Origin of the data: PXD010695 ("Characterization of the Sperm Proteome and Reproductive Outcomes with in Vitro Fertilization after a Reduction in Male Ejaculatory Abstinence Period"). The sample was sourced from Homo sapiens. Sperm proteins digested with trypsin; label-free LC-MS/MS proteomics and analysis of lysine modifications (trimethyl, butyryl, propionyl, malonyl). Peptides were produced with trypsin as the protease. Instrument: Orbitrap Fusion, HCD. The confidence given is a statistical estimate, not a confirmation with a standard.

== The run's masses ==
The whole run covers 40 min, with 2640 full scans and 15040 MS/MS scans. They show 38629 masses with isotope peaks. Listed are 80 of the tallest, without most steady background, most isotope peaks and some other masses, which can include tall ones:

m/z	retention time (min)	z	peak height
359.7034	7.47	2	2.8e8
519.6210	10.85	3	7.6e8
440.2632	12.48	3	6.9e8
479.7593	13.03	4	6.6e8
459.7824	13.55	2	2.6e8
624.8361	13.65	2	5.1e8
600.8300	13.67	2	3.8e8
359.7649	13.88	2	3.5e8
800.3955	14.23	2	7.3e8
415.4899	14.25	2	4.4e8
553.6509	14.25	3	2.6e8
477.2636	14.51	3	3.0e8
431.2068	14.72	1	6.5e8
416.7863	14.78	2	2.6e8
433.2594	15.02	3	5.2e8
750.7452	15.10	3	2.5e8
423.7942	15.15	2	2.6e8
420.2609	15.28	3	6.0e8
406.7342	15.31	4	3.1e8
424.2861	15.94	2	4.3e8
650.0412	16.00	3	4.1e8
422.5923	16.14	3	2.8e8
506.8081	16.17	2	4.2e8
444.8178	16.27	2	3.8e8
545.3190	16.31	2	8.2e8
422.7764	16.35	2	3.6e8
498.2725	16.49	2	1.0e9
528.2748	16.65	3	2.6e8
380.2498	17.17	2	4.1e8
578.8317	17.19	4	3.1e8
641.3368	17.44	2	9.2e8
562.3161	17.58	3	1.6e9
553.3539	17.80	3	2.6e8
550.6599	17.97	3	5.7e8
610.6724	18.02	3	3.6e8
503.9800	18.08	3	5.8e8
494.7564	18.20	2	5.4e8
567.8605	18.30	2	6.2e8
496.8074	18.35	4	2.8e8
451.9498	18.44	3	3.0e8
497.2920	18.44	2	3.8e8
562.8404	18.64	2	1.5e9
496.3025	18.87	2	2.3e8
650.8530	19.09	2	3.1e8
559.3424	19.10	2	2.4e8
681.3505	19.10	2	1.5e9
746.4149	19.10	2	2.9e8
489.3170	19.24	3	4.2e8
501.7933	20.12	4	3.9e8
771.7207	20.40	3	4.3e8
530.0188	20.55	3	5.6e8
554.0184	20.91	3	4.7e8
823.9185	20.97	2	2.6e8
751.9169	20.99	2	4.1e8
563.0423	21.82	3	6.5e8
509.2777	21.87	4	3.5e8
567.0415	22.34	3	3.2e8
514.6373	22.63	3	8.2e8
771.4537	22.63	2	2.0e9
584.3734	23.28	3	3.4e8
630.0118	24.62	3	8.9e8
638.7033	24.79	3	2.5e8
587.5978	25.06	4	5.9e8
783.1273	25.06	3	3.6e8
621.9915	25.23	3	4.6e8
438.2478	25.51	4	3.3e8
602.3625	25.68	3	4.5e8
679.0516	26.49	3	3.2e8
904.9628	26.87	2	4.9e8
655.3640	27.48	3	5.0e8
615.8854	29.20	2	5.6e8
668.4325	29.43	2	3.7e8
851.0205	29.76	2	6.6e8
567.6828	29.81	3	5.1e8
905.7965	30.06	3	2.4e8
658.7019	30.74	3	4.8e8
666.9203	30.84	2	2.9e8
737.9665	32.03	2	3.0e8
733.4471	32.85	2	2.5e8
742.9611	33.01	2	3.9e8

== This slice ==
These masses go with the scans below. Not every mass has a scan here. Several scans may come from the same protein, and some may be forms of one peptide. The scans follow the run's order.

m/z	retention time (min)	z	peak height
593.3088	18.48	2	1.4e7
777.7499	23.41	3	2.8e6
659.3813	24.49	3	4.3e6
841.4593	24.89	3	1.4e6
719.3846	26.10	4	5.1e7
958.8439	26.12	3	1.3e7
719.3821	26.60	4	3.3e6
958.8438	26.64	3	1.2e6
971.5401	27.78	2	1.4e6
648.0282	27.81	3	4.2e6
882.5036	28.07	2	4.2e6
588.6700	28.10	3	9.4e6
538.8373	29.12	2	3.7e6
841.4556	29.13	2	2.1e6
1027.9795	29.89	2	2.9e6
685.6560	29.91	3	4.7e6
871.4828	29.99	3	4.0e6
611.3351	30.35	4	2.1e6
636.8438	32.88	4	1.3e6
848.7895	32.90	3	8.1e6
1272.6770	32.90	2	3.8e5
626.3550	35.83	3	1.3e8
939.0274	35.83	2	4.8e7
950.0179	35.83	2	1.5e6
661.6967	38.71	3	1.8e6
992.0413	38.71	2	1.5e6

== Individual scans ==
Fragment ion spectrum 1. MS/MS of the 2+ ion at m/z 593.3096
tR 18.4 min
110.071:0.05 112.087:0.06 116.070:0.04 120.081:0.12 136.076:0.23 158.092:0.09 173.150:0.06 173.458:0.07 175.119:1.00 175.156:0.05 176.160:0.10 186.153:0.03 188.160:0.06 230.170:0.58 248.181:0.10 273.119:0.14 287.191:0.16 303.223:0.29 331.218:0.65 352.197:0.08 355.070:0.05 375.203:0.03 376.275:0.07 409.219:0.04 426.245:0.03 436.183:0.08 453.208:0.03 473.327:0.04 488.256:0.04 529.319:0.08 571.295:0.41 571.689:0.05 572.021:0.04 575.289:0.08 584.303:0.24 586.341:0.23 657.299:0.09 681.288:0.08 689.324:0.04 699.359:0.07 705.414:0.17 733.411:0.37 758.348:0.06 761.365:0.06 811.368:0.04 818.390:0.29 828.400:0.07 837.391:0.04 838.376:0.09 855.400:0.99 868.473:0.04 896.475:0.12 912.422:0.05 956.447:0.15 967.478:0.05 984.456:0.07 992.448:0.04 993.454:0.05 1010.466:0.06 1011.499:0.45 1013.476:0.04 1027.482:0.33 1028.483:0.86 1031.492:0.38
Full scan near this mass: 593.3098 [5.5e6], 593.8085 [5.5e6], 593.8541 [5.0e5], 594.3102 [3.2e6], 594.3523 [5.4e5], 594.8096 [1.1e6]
Explained peaks: 175.119 is y1; 453.208 is y3; 657.299 is y5; 758.348 is y6; 855.400 is y7; 331.218 is b1; 529.319 is b3; 586.341 is b4; 733.411 is b5; 896.475 is b6; 1011.499 is b7; 158.092 is y1-NH3; 273.119 is y2-NH3; 436.183 is y3-NH3; 837.391 is y7-H2O; 838.376 is y7-NH3; 303.223 is a1; 705.414 is a5; 868.473 is a6; 584.303 is parent-H2O(2+); 681.288 is internal-PTGFYD; 112.087 is immonium R-NH3; 120.081 is immonium F; 136.076 is immonium Y; 230.170 is tag ion
Proposed sequence: [TMT6plex]-TPTGFYDR (high)

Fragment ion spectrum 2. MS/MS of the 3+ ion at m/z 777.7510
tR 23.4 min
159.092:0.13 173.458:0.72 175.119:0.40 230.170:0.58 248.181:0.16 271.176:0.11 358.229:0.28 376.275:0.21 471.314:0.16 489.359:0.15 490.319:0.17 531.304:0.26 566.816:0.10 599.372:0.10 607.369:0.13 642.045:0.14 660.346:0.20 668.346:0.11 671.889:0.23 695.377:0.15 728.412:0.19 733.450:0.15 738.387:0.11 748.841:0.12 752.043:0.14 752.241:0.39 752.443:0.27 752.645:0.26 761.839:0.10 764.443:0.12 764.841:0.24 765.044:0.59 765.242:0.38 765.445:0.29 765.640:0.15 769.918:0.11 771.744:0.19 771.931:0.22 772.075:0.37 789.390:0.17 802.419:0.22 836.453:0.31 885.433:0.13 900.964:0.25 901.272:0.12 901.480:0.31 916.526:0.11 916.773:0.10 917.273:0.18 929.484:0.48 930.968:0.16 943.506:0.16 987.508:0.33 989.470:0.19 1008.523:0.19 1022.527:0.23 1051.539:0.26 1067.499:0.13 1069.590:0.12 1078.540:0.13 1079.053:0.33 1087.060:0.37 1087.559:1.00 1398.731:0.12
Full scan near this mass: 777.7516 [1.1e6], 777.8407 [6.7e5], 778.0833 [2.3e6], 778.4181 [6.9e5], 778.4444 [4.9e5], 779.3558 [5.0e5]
Explained peaks: 175.119 is y1; 531.304 is y4; 660.346 is y5; 789.390 is y6; 989.470 is y8; 738.387 is y10(2+); 802.419 is y11(2+); 930.968 is y13(2+); 987.508 is y14(2+); 358.229 is b1; 471.314 is b2; 599.372 is b3; 728.412 is b4; 607.369 is b6(2+); 671.889 is b7(2+); 771.931 is b9(2+); 836.453 is b10(2+); 929.484 is b12(2+); 1022.527 is b13(2+); 271.176 is y2-NH3; 771.744 is parent-H2O(3+); 772.075 is parent-NH3(3+); 159.092 is immonium W; 230.170 is tag ion
Proposed sequence: [TMT6plex]-QLQEQK[TMT6plex]EAEEEGWLR (high)

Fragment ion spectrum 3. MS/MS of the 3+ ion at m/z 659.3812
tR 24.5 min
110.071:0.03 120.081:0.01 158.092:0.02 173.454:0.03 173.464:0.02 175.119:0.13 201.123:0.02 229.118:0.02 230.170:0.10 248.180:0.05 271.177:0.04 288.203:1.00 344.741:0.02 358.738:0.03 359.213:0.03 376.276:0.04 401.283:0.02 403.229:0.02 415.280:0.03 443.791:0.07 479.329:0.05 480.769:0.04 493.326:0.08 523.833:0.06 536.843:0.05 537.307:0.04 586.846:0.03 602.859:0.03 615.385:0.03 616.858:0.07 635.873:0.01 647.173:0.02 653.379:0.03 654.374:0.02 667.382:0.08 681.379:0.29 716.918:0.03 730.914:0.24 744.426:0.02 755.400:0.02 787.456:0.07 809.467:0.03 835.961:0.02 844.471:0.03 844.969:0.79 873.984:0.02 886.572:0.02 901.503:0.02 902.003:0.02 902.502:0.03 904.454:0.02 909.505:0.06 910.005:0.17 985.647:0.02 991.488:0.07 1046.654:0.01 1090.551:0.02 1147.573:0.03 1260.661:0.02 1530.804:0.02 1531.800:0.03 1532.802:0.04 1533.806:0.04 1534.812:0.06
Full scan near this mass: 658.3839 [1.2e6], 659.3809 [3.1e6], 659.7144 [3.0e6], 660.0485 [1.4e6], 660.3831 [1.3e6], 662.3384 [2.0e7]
Explained peaks: 175.119 is y1; 288.203 is y2; 403.229 is y3; 615.385 is y5; 744.426 is y6; 904.454 is y7; 991.488 is y8; 1090.551 is y9; 1147.573 is y10; 1260.661 is y11; 809.467 is y12(2+); 359.213 is b1; 358.738 is b2(2+); 415.280 is b3(2+); 886.572 is b4; 443.791 is b4(2+); 985.647 is b5; 493.326 is b5(2+); 536.843 is b6(2+); 616.858 is b7(2+); 681.379 is b8(2+); 730.914 is b9(2+); 787.456 is b10(2+); 844.969 is b11(2+); 901.503 is b12(2+); 158.092 is y1-NH3; 271.177 is y2-NH3; 835.961 is b11-H2O(2+); 653.379 is parent-H2O(3+); 201.123 is internal-EV-CO; 229.118 is internal-EV; 230.170 is tag ion; 902.003 is b12(2+) isotope; 902.502 is b12(2+) 2nd isotope
Proposed sequence: [TMT6plex]-EK[TMT6plex]LGVSC[Carbamidomethyl]EVIDLR (high)

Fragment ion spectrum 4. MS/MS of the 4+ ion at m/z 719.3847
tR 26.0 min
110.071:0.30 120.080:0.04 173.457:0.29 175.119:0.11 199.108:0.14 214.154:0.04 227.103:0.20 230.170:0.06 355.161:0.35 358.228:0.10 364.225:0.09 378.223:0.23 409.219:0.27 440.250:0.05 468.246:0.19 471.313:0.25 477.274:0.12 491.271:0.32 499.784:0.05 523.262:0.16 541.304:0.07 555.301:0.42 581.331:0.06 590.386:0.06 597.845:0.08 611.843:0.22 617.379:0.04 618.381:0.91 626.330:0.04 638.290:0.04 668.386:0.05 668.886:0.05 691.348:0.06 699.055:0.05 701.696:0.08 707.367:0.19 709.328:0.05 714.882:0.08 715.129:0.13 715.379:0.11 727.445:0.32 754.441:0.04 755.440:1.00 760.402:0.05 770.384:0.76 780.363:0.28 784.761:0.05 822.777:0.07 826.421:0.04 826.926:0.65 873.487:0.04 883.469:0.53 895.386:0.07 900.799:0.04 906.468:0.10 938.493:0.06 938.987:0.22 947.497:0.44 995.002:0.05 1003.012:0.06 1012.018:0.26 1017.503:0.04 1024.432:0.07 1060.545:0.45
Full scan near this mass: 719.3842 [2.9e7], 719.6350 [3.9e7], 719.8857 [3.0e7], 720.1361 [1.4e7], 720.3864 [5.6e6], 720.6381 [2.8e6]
Explained peaks: 175.119 is y1; 409.219 is y3; 523.262 is y4; 638.290 is y5; 709.328 is y6; 780.363 is y7; 895.386 is y8; 1024.432 is y9; 691.348 is y10(2+); 770.384 is y12(2+); 826.926 is y13(2+); 883.469 is y14(2+); 947.497 is y15(2+); 1012.018 is y16(2+); 1060.545 is y17(2+); 707.367 is y17(3+); 358.228 is b1; 471.313 is b2; 618.381 is b3; 755.440 is b4; 378.223 is b4(2+); 491.271 is b6(2+); 555.301 is b7(2+); 611.843 is b8(2+); 668.386 is b9(2+); 699.055 is b14(3+); 784.761 is b17(3+); 822.777 is b18(3+); 900.799 is b20(3+); 938.493 is y15-H2O(2+); 938.987 is y15-NH3(2+); 1003.012 is y16-H2O(2+); 590.386 is a3; 727.445 is a4; 714.882 is parent-H2O(4+); 715.129 is parent-NH3(4+); 199.108 is internal-PE-CO; 227.103 is internal-PE; 355.161 is internal-PEQ; 468.246 is internal-PEQL; 581.331 is internal-PEQLI; 110.071 is immonium H; 120.080 is immonium F; 230.170 is tag ion; 668.886 is b9(2+) isotope; 715.379 is parent-NH3(4+) isotope
Proposed sequence: [TMT6plex]-QLFHPEQLITGK[TMT6plex]EDAAN[Deamidated]NYAR (fairly high) / [TMT6plex]-QLFHPEQLITGK[TMT6plex]EDAANN[Deamidated]YAR (very low)
Too few site-determining ions to place the modification firmly.

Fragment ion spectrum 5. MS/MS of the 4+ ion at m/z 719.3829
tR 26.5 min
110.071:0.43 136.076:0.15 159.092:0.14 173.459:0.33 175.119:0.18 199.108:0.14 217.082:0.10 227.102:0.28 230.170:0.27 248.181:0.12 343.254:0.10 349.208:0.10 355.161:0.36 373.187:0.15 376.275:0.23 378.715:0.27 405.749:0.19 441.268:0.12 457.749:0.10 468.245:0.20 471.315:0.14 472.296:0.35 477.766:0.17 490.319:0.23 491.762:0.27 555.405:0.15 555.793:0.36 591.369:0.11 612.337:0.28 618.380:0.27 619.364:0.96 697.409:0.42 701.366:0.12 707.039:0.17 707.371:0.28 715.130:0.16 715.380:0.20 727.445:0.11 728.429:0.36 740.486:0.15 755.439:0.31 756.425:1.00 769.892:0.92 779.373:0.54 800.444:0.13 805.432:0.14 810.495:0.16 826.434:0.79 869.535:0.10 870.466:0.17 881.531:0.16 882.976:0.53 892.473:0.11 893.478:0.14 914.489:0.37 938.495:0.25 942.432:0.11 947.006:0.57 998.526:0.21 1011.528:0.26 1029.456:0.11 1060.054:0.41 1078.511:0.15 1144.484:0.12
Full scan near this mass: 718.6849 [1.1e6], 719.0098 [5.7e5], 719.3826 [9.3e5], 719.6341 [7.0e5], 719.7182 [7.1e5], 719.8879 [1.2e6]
Explained peaks: 175.119 is y1; 779.373 is y7; 769.892 is y12(2+); 826.434 is y13(2+); 882.976 is y14(2+); 947.006 is y15(2+); 1011.528 is y16(2+); 1060.054 is y17(2+); 707.039 is y17(3+); 472.296 is b2; 619.364 is b3; 756.425 is b4; 378.715 is b4(2+); 491.762 is b6(2+); 555.793 is b7(2+); 612.337 is b8(2+); 938.495 is y15-NH3(2+); 591.369 is a3; 728.429 is a4; 715.130 is parent-NH3(4+); 199.108 is internal-PE-CO; 227.102 is internal-PE; 355.161 is internal-PEQ; 468.245 is internal-PEQL; 110.071 is immonium H; 136.076 is immonium Y; 230.170 is tag ion; 707.371 is y17(3+) isotope; 715.380 is parent-NH3(4+) isotope
Proposed sequence: [TMT6plex]-Q[Deamidated]LFHPEQLITGK[TMT6plex]EDAANNYAR (high)

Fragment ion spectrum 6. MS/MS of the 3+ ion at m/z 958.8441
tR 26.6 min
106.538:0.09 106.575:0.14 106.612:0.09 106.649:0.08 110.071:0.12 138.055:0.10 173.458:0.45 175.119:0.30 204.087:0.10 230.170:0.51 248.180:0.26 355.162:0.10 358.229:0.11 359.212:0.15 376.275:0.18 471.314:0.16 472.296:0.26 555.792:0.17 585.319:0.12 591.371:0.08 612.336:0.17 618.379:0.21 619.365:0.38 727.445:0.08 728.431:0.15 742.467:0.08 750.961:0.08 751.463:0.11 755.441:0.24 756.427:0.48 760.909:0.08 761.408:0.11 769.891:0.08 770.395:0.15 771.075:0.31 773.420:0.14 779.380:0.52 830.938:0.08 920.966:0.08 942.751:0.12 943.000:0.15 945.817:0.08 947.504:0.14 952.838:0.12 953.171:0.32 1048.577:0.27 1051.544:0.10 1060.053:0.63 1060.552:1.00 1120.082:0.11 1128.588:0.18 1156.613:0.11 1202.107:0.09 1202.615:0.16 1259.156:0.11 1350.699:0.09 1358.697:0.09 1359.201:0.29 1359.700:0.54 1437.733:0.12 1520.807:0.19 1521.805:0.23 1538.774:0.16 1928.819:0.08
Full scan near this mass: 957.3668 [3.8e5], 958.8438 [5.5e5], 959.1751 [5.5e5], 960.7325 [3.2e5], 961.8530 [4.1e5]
Same neutral mass as scan 5, at another charge and at about the same time. The peaks in common include scan 5's b3, b4, b7(2+), b8(2+), y1, y7, y12(2+) and y17(2+).
Explained peaks: 175.119 is y1; 779.380 is y7; 1437.733 is y11; 1538.774 is y12; 769.891 is y12(2+); 1060.053 is y17(2+); 1128.588 is y18(2+); 1202.107 is y19(2+); 359.212 is b1; 472.296 is b2; 619.365 is b3; 756.427 is b4; 555.792 is b7(2+); 612.336 is b8(2+); 1048.577 is b14(2+); 1350.699 is b20(2+); 1051.544 is y17-NH3(2+); 1120.082 is y18-NH3(2+); 591.371 is a3; 728.431 is a4; 952.838 is parent-H2O(3+); 953.171 is parent-NH3(3+); 355.162 is internal-PEQ; 110.071 is immonium H; 230.170 is tag ion; 770.395 is y12(2+) isotope; 1060.552 is y17(2+) isotope; 1202.615 is y19(2+) isotope
Proposed sequence: [TMT6plex]-Q[Deamidated]LFHPEQLITGK[TMT6plex]EDAANNYAR (fairly high)

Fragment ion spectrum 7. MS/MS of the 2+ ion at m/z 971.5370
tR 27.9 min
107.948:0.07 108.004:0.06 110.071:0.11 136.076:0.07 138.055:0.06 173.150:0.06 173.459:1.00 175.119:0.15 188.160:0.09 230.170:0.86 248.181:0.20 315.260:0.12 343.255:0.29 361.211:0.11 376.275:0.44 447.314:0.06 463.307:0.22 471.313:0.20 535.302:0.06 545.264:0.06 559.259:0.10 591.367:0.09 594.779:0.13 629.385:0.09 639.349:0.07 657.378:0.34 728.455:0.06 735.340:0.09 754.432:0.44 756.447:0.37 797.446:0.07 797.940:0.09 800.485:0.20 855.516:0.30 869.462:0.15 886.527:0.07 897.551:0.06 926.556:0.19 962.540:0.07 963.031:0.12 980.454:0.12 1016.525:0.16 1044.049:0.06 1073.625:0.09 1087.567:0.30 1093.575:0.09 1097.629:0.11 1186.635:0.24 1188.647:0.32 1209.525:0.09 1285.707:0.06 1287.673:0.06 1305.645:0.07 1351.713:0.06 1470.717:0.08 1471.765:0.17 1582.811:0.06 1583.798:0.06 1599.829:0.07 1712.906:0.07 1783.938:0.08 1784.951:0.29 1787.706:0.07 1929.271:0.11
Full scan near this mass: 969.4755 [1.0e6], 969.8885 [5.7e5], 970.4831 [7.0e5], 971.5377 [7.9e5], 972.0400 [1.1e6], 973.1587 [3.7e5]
Explained peaks: 376.275 is y1; 463.307 is y2; 591.367 is y3; 754.432 is y4; 869.462 is y5; 1016.525 is y6; 1087.567 is y7; 1186.635 is y8; 1285.707 is y9; 1471.765 is y11; 1599.829 is y12; 343.255 is b1; 471.313 is b2; 657.378 is b4; 756.447 is b5; 855.516 is b6; 926.556 is b7; 1073.625 is b8; 1188.647 is b9; 1351.713 is b10; 1582.811 is y12-NH3; 315.260 is a1; 629.385 is a4; 728.455 is a5; 962.540 is parent-H2O(2+); 963.031 is parent-NH3(2+); 136.076 is immonium Y; 230.170 is tag ion
Proposed sequence: [TMT6plex]-LQGEVVAFDYQSK[TMT6plex] (high)

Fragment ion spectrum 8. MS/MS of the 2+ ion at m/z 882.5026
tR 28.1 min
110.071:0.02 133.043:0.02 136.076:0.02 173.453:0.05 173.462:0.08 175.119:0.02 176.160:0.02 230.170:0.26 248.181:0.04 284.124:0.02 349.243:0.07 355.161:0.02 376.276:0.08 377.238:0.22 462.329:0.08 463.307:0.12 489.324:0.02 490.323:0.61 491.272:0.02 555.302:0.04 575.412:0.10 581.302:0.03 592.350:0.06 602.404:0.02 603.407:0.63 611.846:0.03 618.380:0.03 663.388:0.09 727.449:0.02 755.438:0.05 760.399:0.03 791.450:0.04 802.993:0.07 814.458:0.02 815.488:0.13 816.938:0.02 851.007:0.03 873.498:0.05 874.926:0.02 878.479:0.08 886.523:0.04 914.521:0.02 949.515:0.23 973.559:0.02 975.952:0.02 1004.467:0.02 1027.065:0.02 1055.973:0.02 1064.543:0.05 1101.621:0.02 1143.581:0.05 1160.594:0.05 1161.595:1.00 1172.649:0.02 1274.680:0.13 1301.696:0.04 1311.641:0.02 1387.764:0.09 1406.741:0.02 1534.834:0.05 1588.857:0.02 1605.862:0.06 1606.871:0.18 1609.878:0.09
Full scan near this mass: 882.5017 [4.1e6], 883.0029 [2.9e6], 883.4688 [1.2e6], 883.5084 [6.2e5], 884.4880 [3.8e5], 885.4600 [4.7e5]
Explained peaks: 376.276 is y1; 463.307 is y2; 592.350 is y3; 663.388 is y4; 791.450 is y5; 878.479 is y6; 949.515 is y7; 1064.543 is y8; 1161.595 is y9; 581.302 is y9(2+); 1274.680 is y10; 1387.764 is y11; 377.238 is b1; 490.323 is b2; 603.407 is b3; 815.488 is b5; 886.523 is b6; 973.559 is b7; 1101.621 is b8; 1172.649 is b9; 1301.696 is b10; 1143.581 is y9-H2O; 349.243 is a1; 462.329 is a2; 575.412 is a3; 873.498 is parent-H2O(2+); 284.124 is internal-PN[Deamidated]A; 230.170 is tag ion
Proposed sequence: [TMT6plex]-FLIPN[Deamidated]ASQAESK[TMT6plex] (high)

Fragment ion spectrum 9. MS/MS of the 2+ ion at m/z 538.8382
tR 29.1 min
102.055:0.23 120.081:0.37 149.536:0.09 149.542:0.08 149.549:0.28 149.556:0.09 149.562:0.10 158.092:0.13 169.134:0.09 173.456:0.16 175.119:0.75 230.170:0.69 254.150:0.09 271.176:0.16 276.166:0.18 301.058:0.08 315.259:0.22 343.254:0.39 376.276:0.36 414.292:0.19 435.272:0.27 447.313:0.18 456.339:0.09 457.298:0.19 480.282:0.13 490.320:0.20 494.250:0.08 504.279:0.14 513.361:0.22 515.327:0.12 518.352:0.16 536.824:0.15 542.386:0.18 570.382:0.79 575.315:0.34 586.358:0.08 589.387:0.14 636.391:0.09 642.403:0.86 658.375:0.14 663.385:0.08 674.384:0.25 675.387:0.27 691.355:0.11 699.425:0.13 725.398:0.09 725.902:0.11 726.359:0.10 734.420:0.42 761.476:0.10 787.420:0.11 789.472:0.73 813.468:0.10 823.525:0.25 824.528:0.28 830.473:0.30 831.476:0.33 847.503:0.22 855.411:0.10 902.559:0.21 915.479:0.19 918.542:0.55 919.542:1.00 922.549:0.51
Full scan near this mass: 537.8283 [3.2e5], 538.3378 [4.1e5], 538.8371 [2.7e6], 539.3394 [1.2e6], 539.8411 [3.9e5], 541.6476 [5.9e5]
Explained peaks: 175.119 is y1; 435.272 is y3; 663.385 is y5; 734.420 is y6; 343.254 is b1; 414.292 is b2; 513.361 is b3; 642.403 is b4; 789.472 is b5; 902.559 is b6; 158.092 is y1-NH3; 271.176 is y2-NH3; 315.259 is a1; 761.476 is a5; 102.055 is immonium E; 120.081 is immonium F; 230.170 is tag ion
Proposed sequence: [TMT6plex]-IAVEFLR (high)

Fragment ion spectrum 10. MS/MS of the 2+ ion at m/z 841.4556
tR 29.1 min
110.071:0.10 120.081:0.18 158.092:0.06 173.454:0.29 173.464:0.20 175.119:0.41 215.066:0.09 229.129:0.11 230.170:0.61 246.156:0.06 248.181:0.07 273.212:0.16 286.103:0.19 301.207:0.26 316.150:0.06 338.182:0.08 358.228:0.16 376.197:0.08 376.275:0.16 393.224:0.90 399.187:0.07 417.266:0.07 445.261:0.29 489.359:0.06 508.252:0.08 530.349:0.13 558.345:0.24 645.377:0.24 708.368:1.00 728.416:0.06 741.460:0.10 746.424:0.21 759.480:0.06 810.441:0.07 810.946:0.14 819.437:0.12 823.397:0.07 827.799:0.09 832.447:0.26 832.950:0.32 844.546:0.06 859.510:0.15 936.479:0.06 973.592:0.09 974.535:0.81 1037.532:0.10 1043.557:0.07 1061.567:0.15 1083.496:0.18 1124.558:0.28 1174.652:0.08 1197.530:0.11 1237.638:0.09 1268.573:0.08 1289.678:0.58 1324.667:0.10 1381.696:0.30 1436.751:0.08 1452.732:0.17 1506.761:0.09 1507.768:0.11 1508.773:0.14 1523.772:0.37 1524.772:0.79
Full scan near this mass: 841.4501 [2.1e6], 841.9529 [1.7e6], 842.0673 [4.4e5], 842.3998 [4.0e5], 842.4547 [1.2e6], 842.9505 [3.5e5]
Explained peaks: 175.119 is y1; 246.156 is y2; 393.224 is y3; 508.252 is y4; 708.368 is y6; 823.397 is y7; 936.479 is y8; 1037.532 is y9; 1124.558 is y10; 1237.638 is y11; 1324.667 is y12; 1381.696 is y13; 301.207 is b1; 358.228 is b2; 445.261 is b3; 558.345 is b4; 645.377 is b5; 746.424 is b6; 859.510 is b7; 974.535 is b8; 1061.567 is b9; 1174.652 is b10; 1289.678 is b11; 1436.751 is b12; 158.092 is y1-NH3; 229.129 is y2-NH3; 376.197 is y3-NH3; 728.416 is b6-H2O; 1043.557 is b9-H2O; 273.212 is a1; 417.266 is a3; 530.349 is a4; 832.447 is parent-H2O(2+); 316.150 is internal-LDS; 120.081 is immonium F; 230.170 is tag ion; 832.950 is parent-H2O(2+) isotope
Proposed sequence: [TMT6plex]-AGSISTLDSLDFAR (high)

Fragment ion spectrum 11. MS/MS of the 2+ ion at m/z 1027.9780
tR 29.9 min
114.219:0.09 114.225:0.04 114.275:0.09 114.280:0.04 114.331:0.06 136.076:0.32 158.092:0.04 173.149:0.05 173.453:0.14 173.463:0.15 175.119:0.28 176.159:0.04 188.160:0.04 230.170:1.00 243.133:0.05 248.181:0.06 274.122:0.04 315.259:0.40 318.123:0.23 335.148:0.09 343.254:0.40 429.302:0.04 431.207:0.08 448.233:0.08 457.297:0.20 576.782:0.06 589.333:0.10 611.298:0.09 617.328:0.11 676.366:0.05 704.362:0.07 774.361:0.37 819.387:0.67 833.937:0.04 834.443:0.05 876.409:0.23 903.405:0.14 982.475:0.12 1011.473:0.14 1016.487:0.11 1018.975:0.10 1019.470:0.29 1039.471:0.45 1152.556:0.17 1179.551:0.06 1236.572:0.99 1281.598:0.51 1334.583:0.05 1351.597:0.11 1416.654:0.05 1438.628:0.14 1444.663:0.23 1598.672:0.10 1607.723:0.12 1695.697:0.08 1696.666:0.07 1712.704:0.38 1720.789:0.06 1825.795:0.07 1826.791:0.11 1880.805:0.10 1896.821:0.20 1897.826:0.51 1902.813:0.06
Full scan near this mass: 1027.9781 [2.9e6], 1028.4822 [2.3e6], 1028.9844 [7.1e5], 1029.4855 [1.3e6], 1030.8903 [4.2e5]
Explained peaks: 175.119 is y1; 335.148 is y2; 448.233 is y3; 611.298 is y4; 774.361 is y5; 903.405 is y6; 1016.487 is y7; 1179.551 is y8; 1236.572 is y9; 1351.597 is y10; 1438.628 is y11; 1598.672 is y12; 1712.704 is y13; 343.254 is b1; 457.297 is b2; 617.328 is b3; 704.362 is b4; 819.387 is b5; 876.409 is b6; 1039.471 is b7; 1152.556 is b8; 1281.598 is b9; 1444.663 is b10; 1607.723 is b11; 158.092 is y1-NH3; 318.123 is y2-NH3; 431.207 is y3-NH3; 1334.583 is y10-NH3; 315.259 is a1; 429.302 is a2; 589.333 is a3; 676.366 is a4; 1011.473 is a7; 1018.975 is parent-H2O(2+); 1019.470 is parent-NH3(2+); 243.133 is internal-IE; 274.122 is internal-IC[Carbamidomethyl]; 136.076 is immonium Y; 230.170 is tag ion
Proposed sequence: [TMT6plex]-INC[Carbamidomethyl]SDGYIEYYIC[Carbamidomethyl]R (high)

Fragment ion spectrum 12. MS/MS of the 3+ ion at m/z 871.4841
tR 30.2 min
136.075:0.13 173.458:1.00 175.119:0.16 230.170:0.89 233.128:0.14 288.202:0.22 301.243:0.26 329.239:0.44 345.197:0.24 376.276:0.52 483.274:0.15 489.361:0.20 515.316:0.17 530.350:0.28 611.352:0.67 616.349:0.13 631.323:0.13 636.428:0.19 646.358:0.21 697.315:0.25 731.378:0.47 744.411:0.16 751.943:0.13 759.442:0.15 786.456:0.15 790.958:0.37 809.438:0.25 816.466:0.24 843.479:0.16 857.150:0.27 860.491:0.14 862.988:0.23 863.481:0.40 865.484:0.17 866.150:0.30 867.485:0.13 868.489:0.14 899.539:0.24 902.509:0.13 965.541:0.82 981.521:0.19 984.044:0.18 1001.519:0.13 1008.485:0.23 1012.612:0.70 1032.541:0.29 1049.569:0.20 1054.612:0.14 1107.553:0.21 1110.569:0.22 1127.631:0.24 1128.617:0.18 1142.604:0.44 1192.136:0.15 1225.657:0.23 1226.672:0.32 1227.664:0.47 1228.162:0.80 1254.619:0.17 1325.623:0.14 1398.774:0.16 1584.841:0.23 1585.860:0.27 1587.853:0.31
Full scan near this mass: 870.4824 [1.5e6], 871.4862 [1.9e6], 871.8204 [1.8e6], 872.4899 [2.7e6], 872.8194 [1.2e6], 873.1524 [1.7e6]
Explained peaks: 376.276 is y1; 809.438 is y5; 981.521 is y7; 1110.569 is y8; 790.958 is y10(2+); 984.044 is y14(2+); 1049.569 is y15(2+); 1142.604 is y16(2+); 329.239 is b1; 515.316 is b2; 646.358 is b3; 759.442 is b4; 860.491 is b5; 1032.541 is b7; 751.943 is b9(2+); 816.466 is b10(2+); 902.509 is b12(2+); 530.350 is y3-H2O; 301.243 is a1; 865.484 is parent-H2O(3+); 230.170 is tag ion
Proposed sequence: [TMT6plex]-VWMLTGDK[TMT6plex]LETATC[Carbamidomethyl]TAK[TMT6plex] (high)
Probable second peptide in the scan: [TMT6plex]-DTAVDYNVFLK[TMT6plex] (2+, m/z 871.99): 489.361 is y2; 616.349 is b4; 636.428 is y3; 731.378 is b5; 1008.485 is b7; 1107.553 is b8; 1127.631 is y7; 1254.619 is b9; 1398.774 is y10

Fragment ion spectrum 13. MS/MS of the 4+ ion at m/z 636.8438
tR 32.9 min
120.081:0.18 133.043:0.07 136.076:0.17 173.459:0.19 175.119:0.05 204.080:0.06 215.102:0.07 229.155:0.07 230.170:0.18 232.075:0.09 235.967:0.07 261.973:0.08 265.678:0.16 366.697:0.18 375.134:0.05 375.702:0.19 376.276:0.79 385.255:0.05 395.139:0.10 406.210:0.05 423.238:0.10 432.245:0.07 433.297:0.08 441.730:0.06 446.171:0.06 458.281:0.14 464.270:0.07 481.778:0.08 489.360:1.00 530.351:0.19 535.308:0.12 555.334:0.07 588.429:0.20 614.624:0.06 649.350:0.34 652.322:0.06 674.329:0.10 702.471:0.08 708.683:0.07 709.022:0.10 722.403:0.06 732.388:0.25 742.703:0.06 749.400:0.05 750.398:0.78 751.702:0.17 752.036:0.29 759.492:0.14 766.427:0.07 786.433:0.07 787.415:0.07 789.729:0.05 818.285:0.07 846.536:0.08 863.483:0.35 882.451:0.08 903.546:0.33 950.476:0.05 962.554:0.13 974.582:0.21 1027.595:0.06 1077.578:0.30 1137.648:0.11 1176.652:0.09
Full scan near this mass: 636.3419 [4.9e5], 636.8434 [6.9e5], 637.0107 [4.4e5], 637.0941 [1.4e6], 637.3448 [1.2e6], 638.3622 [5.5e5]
Explained peaks: 376.276 is y1; 489.360 is y2; 588.429 is y3; 702.471 is y4; 759.492 is y5; 903.546 is y7; 974.582 is y8; 1137.648 is y9; 464.270 is b2; 535.308 is b3; 649.350 is b4; 750.398 is b5; 863.483 is b6; 962.554 is b7; 1077.578 is b8; 1176.652 is b9; 732.388 is b5-H2O; 722.403 is a5; 204.080 is internal-C[Carbamidomethyl]A-CO; 215.102 is internal-VD; 232.075 is internal-C[Carbamidomethyl]A; 375.134 is internal-DVC[Carbamidomethyl]; 395.139 is internal-C[Carbamidomethyl]AY; 446.171 is internal-DVC[Carbamidomethyl]A; 120.081 is immonium F; 133.043 is immonium C(cam); 136.076 is immonium Y; 230.170 is tag ion
Proposed sequence: [TMT6plex]-SFANTLVDVC[Carbamidomethyl]AYAGSGNVLK[TMT6plex] (high)

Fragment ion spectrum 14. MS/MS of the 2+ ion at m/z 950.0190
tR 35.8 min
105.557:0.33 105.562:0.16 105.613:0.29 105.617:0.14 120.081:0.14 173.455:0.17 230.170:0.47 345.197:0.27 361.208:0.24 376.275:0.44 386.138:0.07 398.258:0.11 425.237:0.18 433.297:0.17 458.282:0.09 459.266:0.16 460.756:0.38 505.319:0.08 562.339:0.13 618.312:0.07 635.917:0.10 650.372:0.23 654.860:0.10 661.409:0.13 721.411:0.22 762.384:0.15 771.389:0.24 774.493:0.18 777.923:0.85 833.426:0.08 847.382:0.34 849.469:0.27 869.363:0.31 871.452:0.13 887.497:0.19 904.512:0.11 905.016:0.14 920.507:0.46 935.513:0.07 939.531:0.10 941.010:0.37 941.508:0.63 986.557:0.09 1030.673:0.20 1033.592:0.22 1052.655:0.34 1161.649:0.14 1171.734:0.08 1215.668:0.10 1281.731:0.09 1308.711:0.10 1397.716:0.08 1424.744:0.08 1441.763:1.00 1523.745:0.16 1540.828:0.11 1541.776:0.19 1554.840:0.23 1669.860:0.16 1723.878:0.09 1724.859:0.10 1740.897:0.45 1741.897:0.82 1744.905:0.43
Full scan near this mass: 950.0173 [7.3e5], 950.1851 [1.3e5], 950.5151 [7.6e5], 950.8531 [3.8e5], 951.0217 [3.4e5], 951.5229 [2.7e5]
Explained peaks: 376.275 is y1; 1052.655 is y7; 1281.731 is y9; 1441.763 is y10; 1554.840 is y11; 777.923 is y11(2+); 345.197 is b1; 458.282 is b2; 618.312 is b3; 847.382 is b5; 941.010 is parent-H2O(2+); 941.508 is parent-NH3(2+); 230.170 is tag ion
Proposed sequence: [TMT6plex]-DIC[Carbamidomethyl]NDVLSLLEK[TMT6plex] with a sodium ion in place of a proton (+21.982 Da); the site is not settled (very low)

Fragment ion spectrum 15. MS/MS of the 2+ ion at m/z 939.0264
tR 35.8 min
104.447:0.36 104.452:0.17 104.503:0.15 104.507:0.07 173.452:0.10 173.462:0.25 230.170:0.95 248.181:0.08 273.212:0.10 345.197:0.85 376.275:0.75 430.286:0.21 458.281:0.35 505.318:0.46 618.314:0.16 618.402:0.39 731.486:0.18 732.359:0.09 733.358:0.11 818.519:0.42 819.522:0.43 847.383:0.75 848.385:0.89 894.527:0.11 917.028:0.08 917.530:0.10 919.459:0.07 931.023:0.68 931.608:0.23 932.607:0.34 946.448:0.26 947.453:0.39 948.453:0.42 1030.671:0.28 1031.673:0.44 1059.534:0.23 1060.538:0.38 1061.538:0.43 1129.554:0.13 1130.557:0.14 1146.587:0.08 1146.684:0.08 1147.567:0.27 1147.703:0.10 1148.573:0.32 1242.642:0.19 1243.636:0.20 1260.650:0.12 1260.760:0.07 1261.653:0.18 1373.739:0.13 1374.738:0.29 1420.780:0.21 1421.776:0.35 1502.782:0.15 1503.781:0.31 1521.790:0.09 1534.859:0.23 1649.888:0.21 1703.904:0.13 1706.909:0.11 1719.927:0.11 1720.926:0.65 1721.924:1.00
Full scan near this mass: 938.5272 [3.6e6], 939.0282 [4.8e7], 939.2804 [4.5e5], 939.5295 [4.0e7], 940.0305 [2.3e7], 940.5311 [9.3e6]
Explained peaks: 376.275 is y1; 505.318 is y2; 618.402 is y3; 731.486 is y4; 818.519 is y5; 931.608 is y6; 1030.671 is y7; 345.197 is b1; 458.281 is b2; 618.314 is b3; 732.359 is b4; 847.383 is b5; 946.448 is b6; 1059.534 is b7; 430.286 is a2; 230.170 is tag ion; 819.522 is y5 isotope
Proposed sequence: [TMT6plex]-DIC[Carbamidomethyl]NDVLSLLEK[TMT6plex] (high)

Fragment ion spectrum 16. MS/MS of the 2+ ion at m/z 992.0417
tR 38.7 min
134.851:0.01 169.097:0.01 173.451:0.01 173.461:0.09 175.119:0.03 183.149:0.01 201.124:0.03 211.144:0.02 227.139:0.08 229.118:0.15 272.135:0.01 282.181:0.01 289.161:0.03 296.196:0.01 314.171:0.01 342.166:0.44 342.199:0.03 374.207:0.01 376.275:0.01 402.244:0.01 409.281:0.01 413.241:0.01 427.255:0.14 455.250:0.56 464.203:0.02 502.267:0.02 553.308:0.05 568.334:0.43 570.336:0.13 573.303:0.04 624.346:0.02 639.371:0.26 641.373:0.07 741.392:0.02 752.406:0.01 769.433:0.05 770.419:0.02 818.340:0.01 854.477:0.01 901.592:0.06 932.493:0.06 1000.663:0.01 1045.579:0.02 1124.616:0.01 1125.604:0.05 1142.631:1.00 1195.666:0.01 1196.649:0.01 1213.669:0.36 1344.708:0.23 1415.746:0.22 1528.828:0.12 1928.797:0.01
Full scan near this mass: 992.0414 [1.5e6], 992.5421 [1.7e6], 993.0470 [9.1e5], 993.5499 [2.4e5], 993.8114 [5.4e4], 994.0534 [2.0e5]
Explained peaks: 175.119 is y1; 289.161 is y2; 402.244 is y3; 570.336 is y5; 641.373 is y6; 769.433 is y7; 932.493 is y8; 1045.579 is y9; 1142.631 is y10; 1213.669 is y11; 1344.708 is y12; 1415.746 is y13; 1528.828 is y14; 227.139 is b2; 342.166 is b3; 455.250 is b4; 568.334 is b5; 639.371 is b6; 770.419 is b7; 272.135 is y2-NH3; 553.308 is y5-NH3; 624.346 is y6-NH3; 1125.604 is y10-NH3; 752.406 is b7-H2O; 1196.649 is b11-H2O; 314.171 is a3; 427.255 is a4; 169.097 is internal-AP; 183.149 is internal-PL-CO; 201.124 is internal-LD-CO; 211.144 is internal-PL; 229.118 is internal-LD; 282.181 is internal-APL; 374.207 is internal-PLY; 413.241 is internal-DILA; 502.267 is internal-PLYQ; 573.303 is internal-PLYQA
Proposed sequence: [Acetyl]-ALDILAMAPLYQAPAINR (high)

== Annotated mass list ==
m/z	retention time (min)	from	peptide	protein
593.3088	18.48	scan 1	[TMT6plex]-TPTGFYDR	PHKB
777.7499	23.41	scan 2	[TMT6plex]-QLQEQK[TMT6plex]EAEEEGWLR	IQCD
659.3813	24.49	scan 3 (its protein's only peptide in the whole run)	[TMT6plex]-EK[TMT6plex]LGVSC[Carbamidomethyl]EVIDLR	BCKDHB (rests on one peptide)
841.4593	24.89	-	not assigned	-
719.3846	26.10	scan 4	[TMT6plex]-QLFHPEQLITGK[TMT6plex]EDAAN[Deamidated]NYAR (site uncertain)	TUBA1A (or a close relative)
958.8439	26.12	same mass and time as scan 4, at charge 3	[TMT6plex]-QLFHPEQLITGK[TMT6plex]EDAAN[Deamidated]NYAR (site uncertain)	TUBA1A (or a close relative)
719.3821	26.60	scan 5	[TMT6plex]-Q[Deamidated]LFHPEQLITGK[TMT6plex]EDAANNYAR	TUBA1A (or a close relative)
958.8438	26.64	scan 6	[TMT6plex]-Q[Deamidated]LFHPEQLITGK[TMT6plex]EDAANNYAR	TUBA1A (or a close relative)
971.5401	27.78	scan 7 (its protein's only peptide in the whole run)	[TMT6plex]-LQGEVVAFDYQSK[TMT6plex]	LSM12 (rests on one peptide)
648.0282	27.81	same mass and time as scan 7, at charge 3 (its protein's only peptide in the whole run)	[TMT6plex]-LQGEVVAFDYQSK[TMT6plex]	LSM12 (rests on one peptide)
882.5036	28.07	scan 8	[TMT6plex]-FLIPN[Deamidated]ASQAESK[TMT6plex]	YWHAZ
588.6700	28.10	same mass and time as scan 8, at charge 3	[TMT6plex]-FLIPN[Deamidated]ASQAESK[TMT6plex]	YWHAZ
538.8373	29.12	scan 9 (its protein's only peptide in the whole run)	[TMT6plex]-IAVEFLR	COMMD2 (rests on one peptide)
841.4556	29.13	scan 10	[TMT6plex]-AGSISTLDSLDFAR	RELCH
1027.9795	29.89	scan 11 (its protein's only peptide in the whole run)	[TMT6plex]-INC[Carbamidomethyl]SDGYIEYYIC[Carbamidomethyl]R	PLPP1 (rests on one peptide)
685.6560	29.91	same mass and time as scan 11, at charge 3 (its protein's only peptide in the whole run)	[TMT6plex]-INC[Carbamidomethyl]SDGYIEYYIC[Carbamidomethyl]R	PLPP1 (rests on one peptide)
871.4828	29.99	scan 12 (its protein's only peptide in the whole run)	[TMT6plex]-VWMLTGDK[TMT6plex]LETATC[Carbamidomethyl]TAK[TMT6plex]	ATP9A (rests on one peptide)
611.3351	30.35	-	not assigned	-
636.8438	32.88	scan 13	[TMT6plex]-SFANTLVDVC[Carbamidomethyl]AYAGSGNVLK[TMT6plex]	PSMD2
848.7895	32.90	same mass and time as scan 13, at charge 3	[TMT6plex]-SFANTLVDVC[Carbamidomethyl]AYAGSGNVLK[TMT6plex]	PSMD2
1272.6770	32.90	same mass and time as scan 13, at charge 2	[TMT6plex]-SFANTLVDVC[Carbamidomethyl]AYAGSGNVLK[TMT6plex]	PSMD2
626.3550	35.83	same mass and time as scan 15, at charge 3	[TMT6plex]-DIC[Carbamidomethyl]NDVLSLLEK[TMT6plex]	YWHAZ
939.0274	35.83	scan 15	[TMT6plex]-DIC[Carbamidomethyl]NDVLSLLEK[TMT6plex]	YWHAZ
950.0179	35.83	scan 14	[TMT6plex]-DIC[Carbamidomethyl]NDVLSLLEK[TMT6plex] and a sodium ion in place of a proton (+21.982 Da), position not fixed by the fragments (only a guess)	YWHAZ, if the peptide is right
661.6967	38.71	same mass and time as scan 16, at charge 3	[Acetyl]-ALDILAMAPLYQAPAINR	IQCD
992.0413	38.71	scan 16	[Acetyl]-ALDILAMAPLYQAPAINR	IQCD

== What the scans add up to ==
- Scans 2 and 16: 2 peptides of Dynein regulatory complex protein 10 (IQCD, Q96DY2). These scans cover residues 2-19 and 114-128 of its 449 residues.
- Scans 8 and 15: 2 peptides of 14-3-3 protein zeta/delta (YWHAZ, P63104). These scans cover residues 92-115 of its 245 residues. Scan 14 may belong here too.